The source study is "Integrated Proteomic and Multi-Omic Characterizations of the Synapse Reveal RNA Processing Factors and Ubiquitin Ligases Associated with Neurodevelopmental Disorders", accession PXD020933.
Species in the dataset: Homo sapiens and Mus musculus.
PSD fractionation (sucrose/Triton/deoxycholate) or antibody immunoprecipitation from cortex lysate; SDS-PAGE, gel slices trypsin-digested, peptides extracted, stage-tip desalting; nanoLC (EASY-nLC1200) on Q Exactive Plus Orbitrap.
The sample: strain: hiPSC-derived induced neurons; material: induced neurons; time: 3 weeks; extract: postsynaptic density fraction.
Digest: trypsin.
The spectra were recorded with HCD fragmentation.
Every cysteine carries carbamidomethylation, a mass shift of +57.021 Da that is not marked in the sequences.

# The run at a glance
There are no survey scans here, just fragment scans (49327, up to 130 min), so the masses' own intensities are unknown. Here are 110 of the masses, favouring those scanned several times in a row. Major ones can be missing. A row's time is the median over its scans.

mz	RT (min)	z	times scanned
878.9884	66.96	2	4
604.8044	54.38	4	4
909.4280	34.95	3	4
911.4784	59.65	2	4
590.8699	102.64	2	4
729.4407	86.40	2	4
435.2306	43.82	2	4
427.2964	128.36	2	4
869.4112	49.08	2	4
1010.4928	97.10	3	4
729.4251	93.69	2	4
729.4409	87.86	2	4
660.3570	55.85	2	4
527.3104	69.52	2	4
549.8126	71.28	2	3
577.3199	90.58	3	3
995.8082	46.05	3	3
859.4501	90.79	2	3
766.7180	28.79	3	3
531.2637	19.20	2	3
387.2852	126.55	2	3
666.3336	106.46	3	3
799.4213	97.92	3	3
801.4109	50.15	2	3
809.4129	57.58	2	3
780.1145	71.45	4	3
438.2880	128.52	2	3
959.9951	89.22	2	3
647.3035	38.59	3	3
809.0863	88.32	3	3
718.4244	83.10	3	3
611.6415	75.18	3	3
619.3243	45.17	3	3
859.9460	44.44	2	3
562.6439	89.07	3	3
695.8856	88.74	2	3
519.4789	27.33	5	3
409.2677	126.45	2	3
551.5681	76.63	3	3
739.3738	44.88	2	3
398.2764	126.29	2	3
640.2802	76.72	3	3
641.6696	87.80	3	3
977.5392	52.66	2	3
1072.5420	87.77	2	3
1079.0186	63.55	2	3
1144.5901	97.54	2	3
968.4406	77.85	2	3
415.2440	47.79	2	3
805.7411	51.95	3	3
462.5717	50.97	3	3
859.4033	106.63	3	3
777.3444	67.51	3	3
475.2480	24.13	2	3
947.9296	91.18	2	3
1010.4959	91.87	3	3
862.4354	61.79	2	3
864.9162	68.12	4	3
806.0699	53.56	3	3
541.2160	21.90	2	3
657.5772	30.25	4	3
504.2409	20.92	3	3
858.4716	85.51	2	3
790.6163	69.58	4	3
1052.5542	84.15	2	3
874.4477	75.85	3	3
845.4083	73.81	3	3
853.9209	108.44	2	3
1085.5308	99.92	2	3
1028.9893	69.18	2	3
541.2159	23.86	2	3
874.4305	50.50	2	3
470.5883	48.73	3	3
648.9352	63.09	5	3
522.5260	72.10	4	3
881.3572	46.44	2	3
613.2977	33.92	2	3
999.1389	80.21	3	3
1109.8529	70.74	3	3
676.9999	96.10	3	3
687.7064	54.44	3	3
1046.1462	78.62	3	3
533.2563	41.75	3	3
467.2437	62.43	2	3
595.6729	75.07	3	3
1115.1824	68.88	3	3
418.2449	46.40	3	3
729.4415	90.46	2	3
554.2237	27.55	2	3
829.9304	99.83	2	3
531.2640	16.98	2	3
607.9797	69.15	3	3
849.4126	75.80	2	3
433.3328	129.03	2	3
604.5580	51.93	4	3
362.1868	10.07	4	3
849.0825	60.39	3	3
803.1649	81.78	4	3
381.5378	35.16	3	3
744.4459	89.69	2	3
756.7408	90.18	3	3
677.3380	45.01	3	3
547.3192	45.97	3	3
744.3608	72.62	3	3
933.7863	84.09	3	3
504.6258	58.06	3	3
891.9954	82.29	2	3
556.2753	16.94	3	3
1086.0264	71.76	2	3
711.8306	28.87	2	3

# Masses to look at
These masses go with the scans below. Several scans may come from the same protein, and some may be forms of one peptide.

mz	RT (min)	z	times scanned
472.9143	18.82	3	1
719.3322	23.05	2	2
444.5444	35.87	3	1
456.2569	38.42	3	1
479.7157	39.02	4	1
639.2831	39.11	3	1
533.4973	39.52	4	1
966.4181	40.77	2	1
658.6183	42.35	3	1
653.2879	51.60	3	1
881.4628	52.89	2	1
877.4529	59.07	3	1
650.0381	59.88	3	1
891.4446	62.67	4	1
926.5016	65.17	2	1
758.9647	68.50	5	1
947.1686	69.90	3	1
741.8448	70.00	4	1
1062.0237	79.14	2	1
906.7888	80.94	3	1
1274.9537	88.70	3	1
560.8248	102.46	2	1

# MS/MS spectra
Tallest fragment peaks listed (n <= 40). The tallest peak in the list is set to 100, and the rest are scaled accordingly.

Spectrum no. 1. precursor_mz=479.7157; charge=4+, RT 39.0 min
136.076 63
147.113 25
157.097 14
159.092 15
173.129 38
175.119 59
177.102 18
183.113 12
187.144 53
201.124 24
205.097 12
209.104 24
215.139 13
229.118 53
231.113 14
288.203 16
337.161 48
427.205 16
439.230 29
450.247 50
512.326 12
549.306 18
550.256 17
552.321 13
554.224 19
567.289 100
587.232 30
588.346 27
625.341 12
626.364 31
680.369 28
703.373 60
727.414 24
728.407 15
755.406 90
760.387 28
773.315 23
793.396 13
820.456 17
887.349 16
Labelled peaks: 175.119: y1 | 427.205: y3 | 587.232: y4 | 773.315: y5 | 887.349: y6 | 554.224: y8++ | 209.104: b2 | 337.161: b3 | 450.247: b4 | 549.306: b5 | 205.097: y3-H2O++ | 136.076: immonium Y | 159.092: immonium W
Call: AHQLVMEGYNWCHDR - 99%
From: Serine/threonine-protein phosphatase 2A catalytic subunit alpha isoform (PPP2CA, P67775) (or a close relative)

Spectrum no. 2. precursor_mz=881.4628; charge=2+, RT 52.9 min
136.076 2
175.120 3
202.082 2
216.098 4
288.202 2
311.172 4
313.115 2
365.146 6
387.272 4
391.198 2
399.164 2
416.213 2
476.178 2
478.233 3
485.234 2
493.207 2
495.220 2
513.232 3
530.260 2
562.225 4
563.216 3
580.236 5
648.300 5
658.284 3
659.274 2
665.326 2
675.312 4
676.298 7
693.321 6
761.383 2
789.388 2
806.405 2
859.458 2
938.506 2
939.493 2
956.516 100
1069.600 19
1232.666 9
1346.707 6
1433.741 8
Labelled peaks: 175.120: y1 | 288.202: y2 | 387.272: y3 | 859.458: y7 | 956.516: y8 | 1069.600: y9 | 1232.666: y10 | 1346.707: y11 | 1433.741: y12 | 416.213: b4 | 530.260: b5 | 693.321: b6 | 806.405: b7 | 938.506: y8-H2O | 939.493: y8-NH3 | 311.172: b3-H2O | 513.232: b5-NH3 | 675.312: b6-H2O | 676.298: b6-NH3 | 665.326: a6 | 202.082: internal SN | 216.098: internal SQ | 365.146: internal SNY | 391.198: internal NYI | 478.233: internal SNYI | 493.207: internal QSNY | 136.076: immonium Y
Call: ISQSNYIPTQQDVLR - 99%
From: Guanine nucleotide-binding protein G(i) subunit alpha-3 (GNAI3, P08754)

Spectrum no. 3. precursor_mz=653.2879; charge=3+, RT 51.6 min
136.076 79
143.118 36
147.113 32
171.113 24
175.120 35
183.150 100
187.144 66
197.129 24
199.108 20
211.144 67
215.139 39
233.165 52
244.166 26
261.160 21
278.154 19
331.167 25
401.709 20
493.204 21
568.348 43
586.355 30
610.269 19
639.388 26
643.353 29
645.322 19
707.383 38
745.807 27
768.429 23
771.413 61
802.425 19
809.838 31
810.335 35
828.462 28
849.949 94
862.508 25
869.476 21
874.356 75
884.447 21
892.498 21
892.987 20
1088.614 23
Labelled peaks: 147.113: y1 | 278.154: y2 | 610.269: y5 | 745.807: y12++ | 809.838: y13++ | 874.356: y14++ | 211.144: b2 | 183.150: a2 | 136.076: immonium Y | 810.335: y13++ 13C
Call: (+26)-LAEQAERYDDMATCMK - 35%; none of these - 65%
From: 14-3-3 protein theta (YWHAQ, P27348), if the peptide is right

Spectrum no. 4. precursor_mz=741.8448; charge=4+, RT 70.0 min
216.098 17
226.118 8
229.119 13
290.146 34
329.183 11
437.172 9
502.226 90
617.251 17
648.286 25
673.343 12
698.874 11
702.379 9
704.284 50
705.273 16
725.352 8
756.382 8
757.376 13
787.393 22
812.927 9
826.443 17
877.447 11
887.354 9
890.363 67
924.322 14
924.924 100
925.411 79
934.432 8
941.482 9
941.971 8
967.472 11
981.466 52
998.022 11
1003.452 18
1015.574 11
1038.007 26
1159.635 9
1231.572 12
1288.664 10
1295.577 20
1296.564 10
Labelled peaks: 290.146: y2 | 502.226: y4 | 617.251: y5 | 704.284: y6 | 890.363: y7 | 1003.452: y8 | 1231.572: y10 | 826.443: b7 | 1159.635: b10 | 1288.664: b11 | 673.343: b12++ | 787.393: b14++ | 924.924: b16++ | 981.466: b17++ | 1038.007: b18++ | 437.172: y7-NH3++ | 229.119: internal LD
Call: ALDRLQEVPHEGPMCDLLWSDPDDR - 99%
From: Serine/threonine-protein phosphatase 2A catalytic subunit alpha isoform (PPP2CA, P67775) (or a close relative)

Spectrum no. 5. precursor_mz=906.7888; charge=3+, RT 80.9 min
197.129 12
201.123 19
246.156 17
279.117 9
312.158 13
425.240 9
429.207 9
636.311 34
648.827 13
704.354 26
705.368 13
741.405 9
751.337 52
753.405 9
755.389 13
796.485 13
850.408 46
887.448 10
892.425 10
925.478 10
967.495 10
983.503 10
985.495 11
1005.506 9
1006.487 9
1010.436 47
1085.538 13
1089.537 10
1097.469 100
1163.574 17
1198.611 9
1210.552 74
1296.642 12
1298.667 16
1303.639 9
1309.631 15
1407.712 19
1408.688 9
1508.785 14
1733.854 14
Labelled peaks: 246.156: y2 | 636.311: y5 | 751.337: y6 | 850.408: y7 | 1010.436: y8 | 1097.469: y9 | 1210.552: y10 | 1309.631: y11 | 1733.854: y15 | 201.123: b2 | 429.207: b5 | 985.495: b10 | 1296.642: b13 | 648.827: b13++ | 705.368: b14++ | 1508.785: b15 | 1163.574: b22-H2O++ | 197.129: internal PV | 312.158: internal PVD | 425.240: internal PVDL
Call: ISNGGLEEGKPVDLVLSCVDNFEAR - 99%
From: Ubiquitin-like modifier-activating enzyme 5 (UBA5, Q9GZZ9)

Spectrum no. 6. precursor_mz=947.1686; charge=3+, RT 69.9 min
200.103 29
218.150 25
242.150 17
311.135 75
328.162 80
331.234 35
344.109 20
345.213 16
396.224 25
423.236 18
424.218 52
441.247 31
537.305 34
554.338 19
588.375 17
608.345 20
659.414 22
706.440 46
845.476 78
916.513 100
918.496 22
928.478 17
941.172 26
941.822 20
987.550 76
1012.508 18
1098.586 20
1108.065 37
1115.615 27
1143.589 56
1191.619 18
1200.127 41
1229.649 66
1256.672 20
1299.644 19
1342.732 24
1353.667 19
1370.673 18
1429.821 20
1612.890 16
Labelled peaks: 218.150: y2 | 331.234: y3 | 588.375: y6 | 659.414: y7 | 845.476: y9 | 423.236: y9++ | 916.513: y10 | 987.550: y11 | 1115.615: y12 | 1229.649: y13 | 1342.732: y14 | 1108.065: y22++ | 1143.589: y23++ | 1200.127: y24++ | 1256.672: y25++ | 200.103: b2 | 328.162: b3 | 441.247: b4 | 554.338: b5 | 1098.586: y12-NH3 | 1191.619: y24-NH3++ | 311.135: b3-NH3 | 424.218: b4-NH3 | 537.305: b5-NH3 | 608.345: b6-NH3 | 941.172: precursor-H2O+++ | 242.150: internal QI
Call: QAQILASEAEKAEQINQAAGEASAVLAK - 99%
From: Stomatin-like protein 2, mitochondrial (STOML2, Q9UJZ1)

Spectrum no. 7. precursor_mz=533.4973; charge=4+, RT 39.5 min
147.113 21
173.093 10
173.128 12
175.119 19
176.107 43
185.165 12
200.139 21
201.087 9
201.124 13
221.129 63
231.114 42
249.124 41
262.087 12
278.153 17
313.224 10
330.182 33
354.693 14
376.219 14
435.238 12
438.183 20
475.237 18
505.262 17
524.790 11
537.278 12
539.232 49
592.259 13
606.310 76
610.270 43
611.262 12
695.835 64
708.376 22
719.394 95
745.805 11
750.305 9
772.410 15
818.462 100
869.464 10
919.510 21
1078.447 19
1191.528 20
Labelled peaks: 147.113: y1 | 278.153: y2 | 438.183: y3 | 539.232: y4 | 610.270: y5 | 745.805: y12++ | 200.139: b2 | 313.224: b3 | 695.835: b12++ | 592.259: y5-H2O
Call: AKLAEQAERYDDMATCMK - 99%
From: 14-3-3 protein theta (YWHAQ, P27348)
Another precursor seems to contribute: FTVLTESAAK, 2+, precursor 533.79. Ions: 249.124: b2 | 376.219: y4 | 505.262: y5 | 606.310: y6 | 719.394: y7 | 818.462: y8 | 919.510: y9

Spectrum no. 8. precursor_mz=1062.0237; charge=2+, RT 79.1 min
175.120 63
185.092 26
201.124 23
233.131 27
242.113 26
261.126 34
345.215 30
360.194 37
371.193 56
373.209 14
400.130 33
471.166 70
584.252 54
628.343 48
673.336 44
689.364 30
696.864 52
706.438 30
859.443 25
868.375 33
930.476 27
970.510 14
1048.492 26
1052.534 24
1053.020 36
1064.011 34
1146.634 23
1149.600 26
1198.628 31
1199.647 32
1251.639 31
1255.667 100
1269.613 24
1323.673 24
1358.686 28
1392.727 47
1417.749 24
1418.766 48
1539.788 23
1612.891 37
Labelled peaks: 175.120: y1 | 1198.628: y12 | 1255.667: y13 | 628.343: y13++ | 1392.727: y14 | 696.864: y14++ | 1539.788: y15 | 400.130: b3 | 471.166: b4 | 584.252: b5 | 868.375: b7 | 1053.020: precursor-H2O++ | 371.193: internal GEAL
Call: CQ(-nh3)QALFHGPGEALALTEAAR - 20%; CQQ(-nh3)ALFHGPGEALALTEAAR - 20%; none of these - 60%
From: 40-kDa huntingtin-associated protein (F8A1, P23610), if the peptide is right

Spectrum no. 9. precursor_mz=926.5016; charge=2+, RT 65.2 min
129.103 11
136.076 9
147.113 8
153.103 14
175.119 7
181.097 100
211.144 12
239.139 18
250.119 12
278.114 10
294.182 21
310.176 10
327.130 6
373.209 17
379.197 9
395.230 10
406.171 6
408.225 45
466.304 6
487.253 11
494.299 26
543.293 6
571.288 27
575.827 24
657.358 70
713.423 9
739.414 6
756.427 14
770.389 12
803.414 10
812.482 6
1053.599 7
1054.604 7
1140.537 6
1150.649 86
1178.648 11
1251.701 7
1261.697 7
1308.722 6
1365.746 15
Labelled peaks: 147.113: y1 | 373.209: y3 | 713.423: y6 | 1251.701: y11 | 1308.722: y12 | 487.253: b5 | 1365.746: b14 | 129.103: y1-H2O
Call: (carb)-TLASAGGPDNLVLLNPEK - 35%; none of these - 65%
From: Alpha-adducin (ADD1, P35611), if the peptide is right

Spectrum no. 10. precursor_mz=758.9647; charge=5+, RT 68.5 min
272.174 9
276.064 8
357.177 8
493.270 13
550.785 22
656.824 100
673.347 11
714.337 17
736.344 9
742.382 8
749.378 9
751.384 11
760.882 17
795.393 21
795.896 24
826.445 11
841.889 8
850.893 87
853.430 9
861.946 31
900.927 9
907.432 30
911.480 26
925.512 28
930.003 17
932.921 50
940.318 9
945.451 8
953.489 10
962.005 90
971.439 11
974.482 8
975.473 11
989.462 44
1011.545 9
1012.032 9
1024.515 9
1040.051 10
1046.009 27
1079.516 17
Labelled peaks: 272.174: y2 | 493.270: y9++ | 550.785: y10++ | 656.824: y12++ | 714.337: y13++ | 850.893: y15++ | 907.432: y16++ | 826.445: b7 | 925.512: b8 | 673.347: b12++ | 795.393: b14++ | 932.921: b16++ | 989.462: b17++ | 1046.009: b18++ | 841.889: y15-H2O++ | 276.064: internal CD | 357.177: internal QEV | 795.896: b14++ 13C
Call: ALDRLQEVPHEGPM(ox)CDLLWSDPDDRGGWGISPR - 90%
From: Serine/threonine-protein phosphatase 2A catalytic subunit alpha isoform (PPP2CA, P67775) (or a close relative)

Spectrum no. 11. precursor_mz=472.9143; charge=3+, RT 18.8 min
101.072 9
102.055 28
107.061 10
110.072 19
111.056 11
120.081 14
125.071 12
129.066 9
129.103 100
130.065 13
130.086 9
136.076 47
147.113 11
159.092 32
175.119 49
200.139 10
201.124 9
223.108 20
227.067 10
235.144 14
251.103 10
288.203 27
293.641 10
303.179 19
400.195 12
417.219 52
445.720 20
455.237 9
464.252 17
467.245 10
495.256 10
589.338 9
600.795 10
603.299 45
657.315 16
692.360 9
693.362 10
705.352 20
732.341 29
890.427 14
Labelled peaks: 175.119: y1 | 303.179: y2 | 417.219: y3 | 603.299: y4 | 732.341: y5 | 200.139: b2 | 400.195: y3-NH3 | 293.641: y4-NH3++ | 600.795: y9-NH3++ | 101.072: immonium Q | 102.055: immonium E | 159.092: immonium W
Call: AKKDLEEWNQR - 98%
From: Clathrin light chain B (CLTB, P09497)

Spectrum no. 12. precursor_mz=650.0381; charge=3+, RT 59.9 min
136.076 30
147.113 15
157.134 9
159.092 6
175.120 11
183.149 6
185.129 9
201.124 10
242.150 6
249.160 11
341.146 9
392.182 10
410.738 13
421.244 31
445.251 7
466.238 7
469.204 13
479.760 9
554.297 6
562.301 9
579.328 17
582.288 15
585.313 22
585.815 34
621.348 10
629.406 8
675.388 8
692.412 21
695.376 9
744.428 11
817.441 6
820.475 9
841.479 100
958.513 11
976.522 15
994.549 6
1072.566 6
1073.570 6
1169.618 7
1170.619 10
Labelled peaks: 147.113: y1 | 629.406: y5 | 744.428: y6 | 841.479: y7 | 421.244: y7++ | 466.238: b4 | 579.328: b5 | 692.412: b6 | 820.475: b7 | 410.738: b7++ | 994.549: b9 | 562.301: b5-NH3 | 675.388: b6-NH3 | 445.251: b8-H2O++ | 976.522: b9-H2O | 201.124: internal SI | 242.150: internal LQ | 341.146: internal PDQ | 469.204: internal PDQQ | 582.288: internal PDQQL | 695.376: internal PDQQLL
Call: QSHLLLQSSIPDQQLLK - 95%
From: Shootin-1 (SHTN1, A0MZ66)

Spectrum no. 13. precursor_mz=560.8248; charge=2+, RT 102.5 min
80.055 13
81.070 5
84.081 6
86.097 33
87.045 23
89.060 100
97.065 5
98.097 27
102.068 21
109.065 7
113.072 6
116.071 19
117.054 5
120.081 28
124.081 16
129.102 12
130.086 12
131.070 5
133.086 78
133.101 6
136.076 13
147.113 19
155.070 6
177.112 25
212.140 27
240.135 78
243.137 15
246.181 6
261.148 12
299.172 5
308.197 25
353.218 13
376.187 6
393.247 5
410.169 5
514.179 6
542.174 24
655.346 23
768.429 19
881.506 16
Labelled peaks: 147.113: y1 | 246.181: y2 | 393.247: y3 | 655.346: y5 | 768.429: y6 | 881.506: y7 | 240.135: b2 | 353.218: b3 | 129.102: y1-H2O | 130.086: y1-NH3 | 98.097: a1 | 212.140: a2 | 376.187: internal LFD | 410.169: internal FDF | 84.081: immonium K-NH3 | 86.097: immonium L/I | 120.081: immonium F
Call: (+26)-VNILFDFVK - 85%; none of these - 15%
From: Eukaryotic translation initiation factor 5 (EIF5, P55010)

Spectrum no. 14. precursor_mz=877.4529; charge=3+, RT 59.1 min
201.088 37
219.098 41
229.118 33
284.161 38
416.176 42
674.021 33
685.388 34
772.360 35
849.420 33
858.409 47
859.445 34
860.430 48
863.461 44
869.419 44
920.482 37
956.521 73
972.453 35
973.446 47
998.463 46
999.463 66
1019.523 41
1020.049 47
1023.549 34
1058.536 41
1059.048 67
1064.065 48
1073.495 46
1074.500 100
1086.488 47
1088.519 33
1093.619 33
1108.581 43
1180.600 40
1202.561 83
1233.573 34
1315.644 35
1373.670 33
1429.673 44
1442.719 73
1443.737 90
Labelled peaks: 219.098: y2 | 863.461: b7 | 920.482: b8 | 1180.600: b10 | 1442.719: b12 | 1064.065: b19++ | 201.088: y2-H2O
Call: LRTYLSEGPYYVKPVSTTAVEGAE - 90%
From: 26S proteasome non-ATPase regulatory subunit 5 (PSMD5, Q16401)

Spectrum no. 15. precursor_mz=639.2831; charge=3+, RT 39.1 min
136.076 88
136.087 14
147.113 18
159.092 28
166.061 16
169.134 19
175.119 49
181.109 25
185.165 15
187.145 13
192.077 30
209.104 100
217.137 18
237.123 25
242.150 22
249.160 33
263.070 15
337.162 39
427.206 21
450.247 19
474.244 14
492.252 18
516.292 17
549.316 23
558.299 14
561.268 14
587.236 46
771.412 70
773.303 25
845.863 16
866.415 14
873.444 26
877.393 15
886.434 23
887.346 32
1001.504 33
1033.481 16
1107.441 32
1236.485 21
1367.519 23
Same neutral mass as scan 1, at another charge and at about the same time. Recurring here: that scan's b2, b3, b4, b5, y1, y3 and y4.
Labelled peaks: 175.119: y1 | 427.206: y3 | 587.236: y4 | 1107.441: y8 | 1236.485: y9 | 1367.519: y10 | 209.104: b2 | 337.162: b3 | 450.247: b4 | 549.316: b5 | 866.415: b8 | 845.863: y13-NH3++ | 181.109: a2 | 242.150: internal QL | 136.076: immonium Y | 159.092: immonium W
Call: AHQLVMEGYNWCHDR - 99%
From: Serine/threonine-protein phosphatase 2A catalytic subunit alpha isoform (PPP2CA, P67775) (or a close relative)

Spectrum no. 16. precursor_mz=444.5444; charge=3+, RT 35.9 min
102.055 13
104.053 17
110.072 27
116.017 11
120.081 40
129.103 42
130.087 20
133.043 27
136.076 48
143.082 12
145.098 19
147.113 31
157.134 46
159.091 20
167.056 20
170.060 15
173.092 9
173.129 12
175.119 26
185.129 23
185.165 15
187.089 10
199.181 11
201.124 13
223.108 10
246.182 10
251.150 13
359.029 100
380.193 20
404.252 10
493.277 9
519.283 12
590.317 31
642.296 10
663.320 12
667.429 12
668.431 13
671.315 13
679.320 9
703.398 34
Labelled peaks: 147.113: y1 | 246.182: y2 | 679.320: y5 | 251.150: b2 | 380.193: b3 | 493.277: b4 | 129.103: y1-H2O | 130.087: y1-NH3 | 102.055: immonium E | 110.072: immonium H | 133.043: immonium C(cam) | 159.091: immonium W
Call: LHEICCSWVK - 90%
From: Protein phosphatase 1E (PPM1E, Q8WY54)

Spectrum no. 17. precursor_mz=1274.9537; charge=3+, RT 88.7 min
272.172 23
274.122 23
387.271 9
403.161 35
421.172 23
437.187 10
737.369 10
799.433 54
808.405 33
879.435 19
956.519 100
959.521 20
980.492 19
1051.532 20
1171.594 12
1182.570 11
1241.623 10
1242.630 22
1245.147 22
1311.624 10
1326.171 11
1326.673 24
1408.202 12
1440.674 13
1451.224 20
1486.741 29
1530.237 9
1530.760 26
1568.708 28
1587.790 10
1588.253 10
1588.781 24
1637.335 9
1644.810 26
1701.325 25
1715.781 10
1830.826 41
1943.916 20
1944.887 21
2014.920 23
Labelled peaks: 387.271: y3 | 956.519: y8 | 959.521: y16++ | 1326.171: y22++ | 1451.224: y24++ | 1486.741: y25++ | 1530.237: y26++ | 1587.790: y27++ | 1644.810: y28++ | 1701.325: y29++ | 421.172: b3 | 403.161: b3-H2O | 1588.253: b27-NH3++ | 1326.673: y22++ 13C
Call: EYQLNDSASYYLNDLDRISQSNYIPTQQDVLR at M+1 - 90%
From: Guanine nucleotide-binding protein G(i) subunit alpha-3 (GNAI3, P08754)

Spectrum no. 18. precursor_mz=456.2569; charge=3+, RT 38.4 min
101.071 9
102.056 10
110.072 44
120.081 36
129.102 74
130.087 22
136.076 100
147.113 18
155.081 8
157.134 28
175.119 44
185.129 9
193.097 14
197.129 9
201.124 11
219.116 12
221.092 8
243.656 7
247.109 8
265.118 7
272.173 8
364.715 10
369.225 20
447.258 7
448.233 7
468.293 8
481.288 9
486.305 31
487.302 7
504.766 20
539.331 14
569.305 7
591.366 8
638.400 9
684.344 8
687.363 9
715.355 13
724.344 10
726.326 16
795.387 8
Labelled peaks: 175.119: y1 | 272.173: y2 | 369.225: y3 | 468.293: y4 | 481.288: y8++ | 265.118: a2 | 102.056: immonium E | 110.072: immonium H | 136.076: immonium Y
Call: YEIKDIHVPPR - 50%; none of these - 50%
From: Stomatin-like protein 2, mitochondrial (STOML2, Q9UJZ1), if the peptide is right

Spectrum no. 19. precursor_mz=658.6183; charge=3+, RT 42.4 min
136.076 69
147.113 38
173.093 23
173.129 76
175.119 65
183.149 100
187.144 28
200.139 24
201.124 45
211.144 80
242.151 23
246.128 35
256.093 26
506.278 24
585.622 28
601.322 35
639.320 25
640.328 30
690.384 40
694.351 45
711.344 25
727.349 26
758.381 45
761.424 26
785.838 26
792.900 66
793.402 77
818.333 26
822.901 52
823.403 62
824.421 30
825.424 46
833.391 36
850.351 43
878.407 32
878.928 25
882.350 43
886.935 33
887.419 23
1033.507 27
Labelled peaks: none
Call: unassigned

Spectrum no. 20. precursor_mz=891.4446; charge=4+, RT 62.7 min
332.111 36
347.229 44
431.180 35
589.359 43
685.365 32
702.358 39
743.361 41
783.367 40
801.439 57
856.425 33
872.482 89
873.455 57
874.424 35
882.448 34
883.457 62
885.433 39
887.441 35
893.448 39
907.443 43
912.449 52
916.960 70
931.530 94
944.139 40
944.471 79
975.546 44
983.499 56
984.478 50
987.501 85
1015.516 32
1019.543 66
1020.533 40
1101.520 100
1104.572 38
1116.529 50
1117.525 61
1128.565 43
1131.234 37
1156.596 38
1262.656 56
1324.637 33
Labelled peaks: 347.229: y3 | 589.359: y5 | 975.546: y9 | 1104.572: y10 | 1262.656: y12 | 916.960: y17++ | 987.501: y27+++ | 1020.533: y28+++ | 332.111: internal SDE | 431.180: internal SDEV
Call: ATSDEVLQSDLSAHYIPKETDGTEGTVEIETVK - 90%
From: Protein phosphatase 1E (PPM1E, Q8WY54)

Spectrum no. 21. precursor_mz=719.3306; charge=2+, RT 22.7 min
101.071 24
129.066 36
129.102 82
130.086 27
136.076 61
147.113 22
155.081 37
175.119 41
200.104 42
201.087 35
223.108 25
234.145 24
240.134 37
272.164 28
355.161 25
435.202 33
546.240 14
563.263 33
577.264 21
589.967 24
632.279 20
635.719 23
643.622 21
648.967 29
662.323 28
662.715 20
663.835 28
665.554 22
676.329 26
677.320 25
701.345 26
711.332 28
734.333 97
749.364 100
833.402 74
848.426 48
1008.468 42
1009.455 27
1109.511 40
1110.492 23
Labelled peaks: 147.113: y1 | 435.202: y3 | 563.263: y4 | 749.364: y6 | 848.426: y7 | 1008.468: y8 | 1109.511: y9 | 129.066: b2 | 200.104: b3 | 129.102: y1-H2O | 130.086: y1-NH3 | 546.240: y4-NH3 | 101.071: a2
Call: GAAETCVSVQCQK - 99%
From: Shootin-1 (SHTN1, A0MZ66)

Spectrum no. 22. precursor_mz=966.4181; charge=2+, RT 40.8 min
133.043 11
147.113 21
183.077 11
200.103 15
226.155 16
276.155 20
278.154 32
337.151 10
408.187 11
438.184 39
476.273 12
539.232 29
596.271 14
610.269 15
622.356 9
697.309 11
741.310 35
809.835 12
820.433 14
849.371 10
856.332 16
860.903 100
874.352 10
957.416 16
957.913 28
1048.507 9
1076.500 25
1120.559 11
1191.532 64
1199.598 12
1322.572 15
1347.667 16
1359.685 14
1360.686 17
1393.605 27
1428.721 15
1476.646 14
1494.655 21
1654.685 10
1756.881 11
Compared with scan 7, the neutral mass is about 199.14 Da lighter. Shared peaks include that scan's y1, y2, y3, y4 and y5. Moved by the same mass, divided by the ion's charge: scan 7's b12++ to 596.271 (b10++ here).
Labelled peaks: 147.113: y1 | 278.154: y2 | 438.184: y3 | 539.232: y4 | 610.269: y5 | 741.310: y6 | 856.332: y7 | 809.835: y13++ | 874.352: y14++ | 1076.500: b9 | 1191.532: b10 | 596.271: b10++ | 1322.572: b11 | 1393.605: b12 | 697.309: b12++ | 1494.655: b13 | 1654.685: b14 | 1476.646: b13-H2O | 1048.507: a9 | 957.416: precursor-H2O++ | 957.913: precursor-NH3++ | 200.103: internal QA | 133.043: immonium C(cam)
Call: LAEQAERYDDMATCMK - 99%
From: 14-3-3 protein theta (YWHAQ, P27348)

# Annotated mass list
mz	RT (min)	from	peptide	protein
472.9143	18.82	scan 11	AKKDLEEWNQR	CLTB
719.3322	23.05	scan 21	GAAETCVSVQCQK	SHTN1
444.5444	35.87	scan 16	LHEICCSWVK	PPM1E
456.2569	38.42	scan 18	YEIKDIHVPPR (uncertain)	STOML2, if the peptide is right
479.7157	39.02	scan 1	AHQLVMEGYNWCHDR	PPP2CA (or a close relative)
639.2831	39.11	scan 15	AHQLVMEGYNWCHDR	PPP2CA (or a close relative)
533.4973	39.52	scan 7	AKLAEQAERYDDMATCMK	YWHAQ
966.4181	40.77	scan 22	LAEQAERYDDMATCMK	YWHAQ
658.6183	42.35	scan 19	unlabelled	-
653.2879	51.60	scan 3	(+26)-LAEQAERYDDMATCMK (only a guess)	YWHAQ, if the peptide is right
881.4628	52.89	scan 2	ISQSNYIPTQQDVLR	GNAI3
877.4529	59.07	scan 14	LRTYLSEGPYYVKPVSTTAVEGAE	PSMD5
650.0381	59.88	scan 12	QSHLLLQSSIPDQQLLK	SHTN1
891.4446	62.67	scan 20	ATSDEVLQSDLSAHYIPKETDGTEGTVEIETVK	PPM1E
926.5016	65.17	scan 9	(carb)-TLASAGGPDNLVLLNPEK (only a guess)	ADD1, if the peptide is right
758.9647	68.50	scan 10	ALDRLQEVPHEGPM(ox)CDLLWSDPDDRGGWGISPR	PPP2CA (or a close relative)
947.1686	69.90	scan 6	QAQILASEAEKAEQINQAAGEASAVLAK	STOML2
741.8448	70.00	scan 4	ALDRLQEVPHEGPMCDLLWSDPDDR	PPP2CA (or a close relative)
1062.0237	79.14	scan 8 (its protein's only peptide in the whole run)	CQ(-nh3)QALFHGPGEALALTEAAR (only a guess)	F8A1, if the peptide is right (rests on one peptide)
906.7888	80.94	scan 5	ISNGGLEEGKPVDLVLSCVDNFEAR	UBA5
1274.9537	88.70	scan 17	EYQLNDSASYYLNDLDRISQSNYIPTQQDVLR at M+1	GNAI3
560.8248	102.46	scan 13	(+26)-VNILFDFVK	EIF5

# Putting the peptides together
- Scans 1, 4, 10 and 15: 3 peptides of Serine/threonine-protein phosphatase 2A catalytic subunit alpha isoform (PPP2CA, P67775). These scans cover residues 182-214 and 240-254 of its 309 residues. Each could also come from a close relative.
- Scans 2 and 17: 2 peptides of Guanine nucleotide-binding protein G(i) subunit alpha-3 (GNAI3, P08754). These scans cover residues 145-176 of its 354 residues.
- Scans 7 and 22: 2 peptides of 14-3-3 protein theta (YWHAQ, P27348). These scans cover residues 10-27 of its 245 residues. Scan 3 may belong here too.
- Scans 12 and 21: 2 peptides of Shootin-1 (SHTN1, A0MZ66). These scans cover residues 130-142 and 248-264 of its 631 residues.
- Scans 16 and 20: 2 peptides of Protein phosphatase 1E (PPM1E, Q8WY54). These scans cover residues 168-200 and 209-218 of its 755 residues.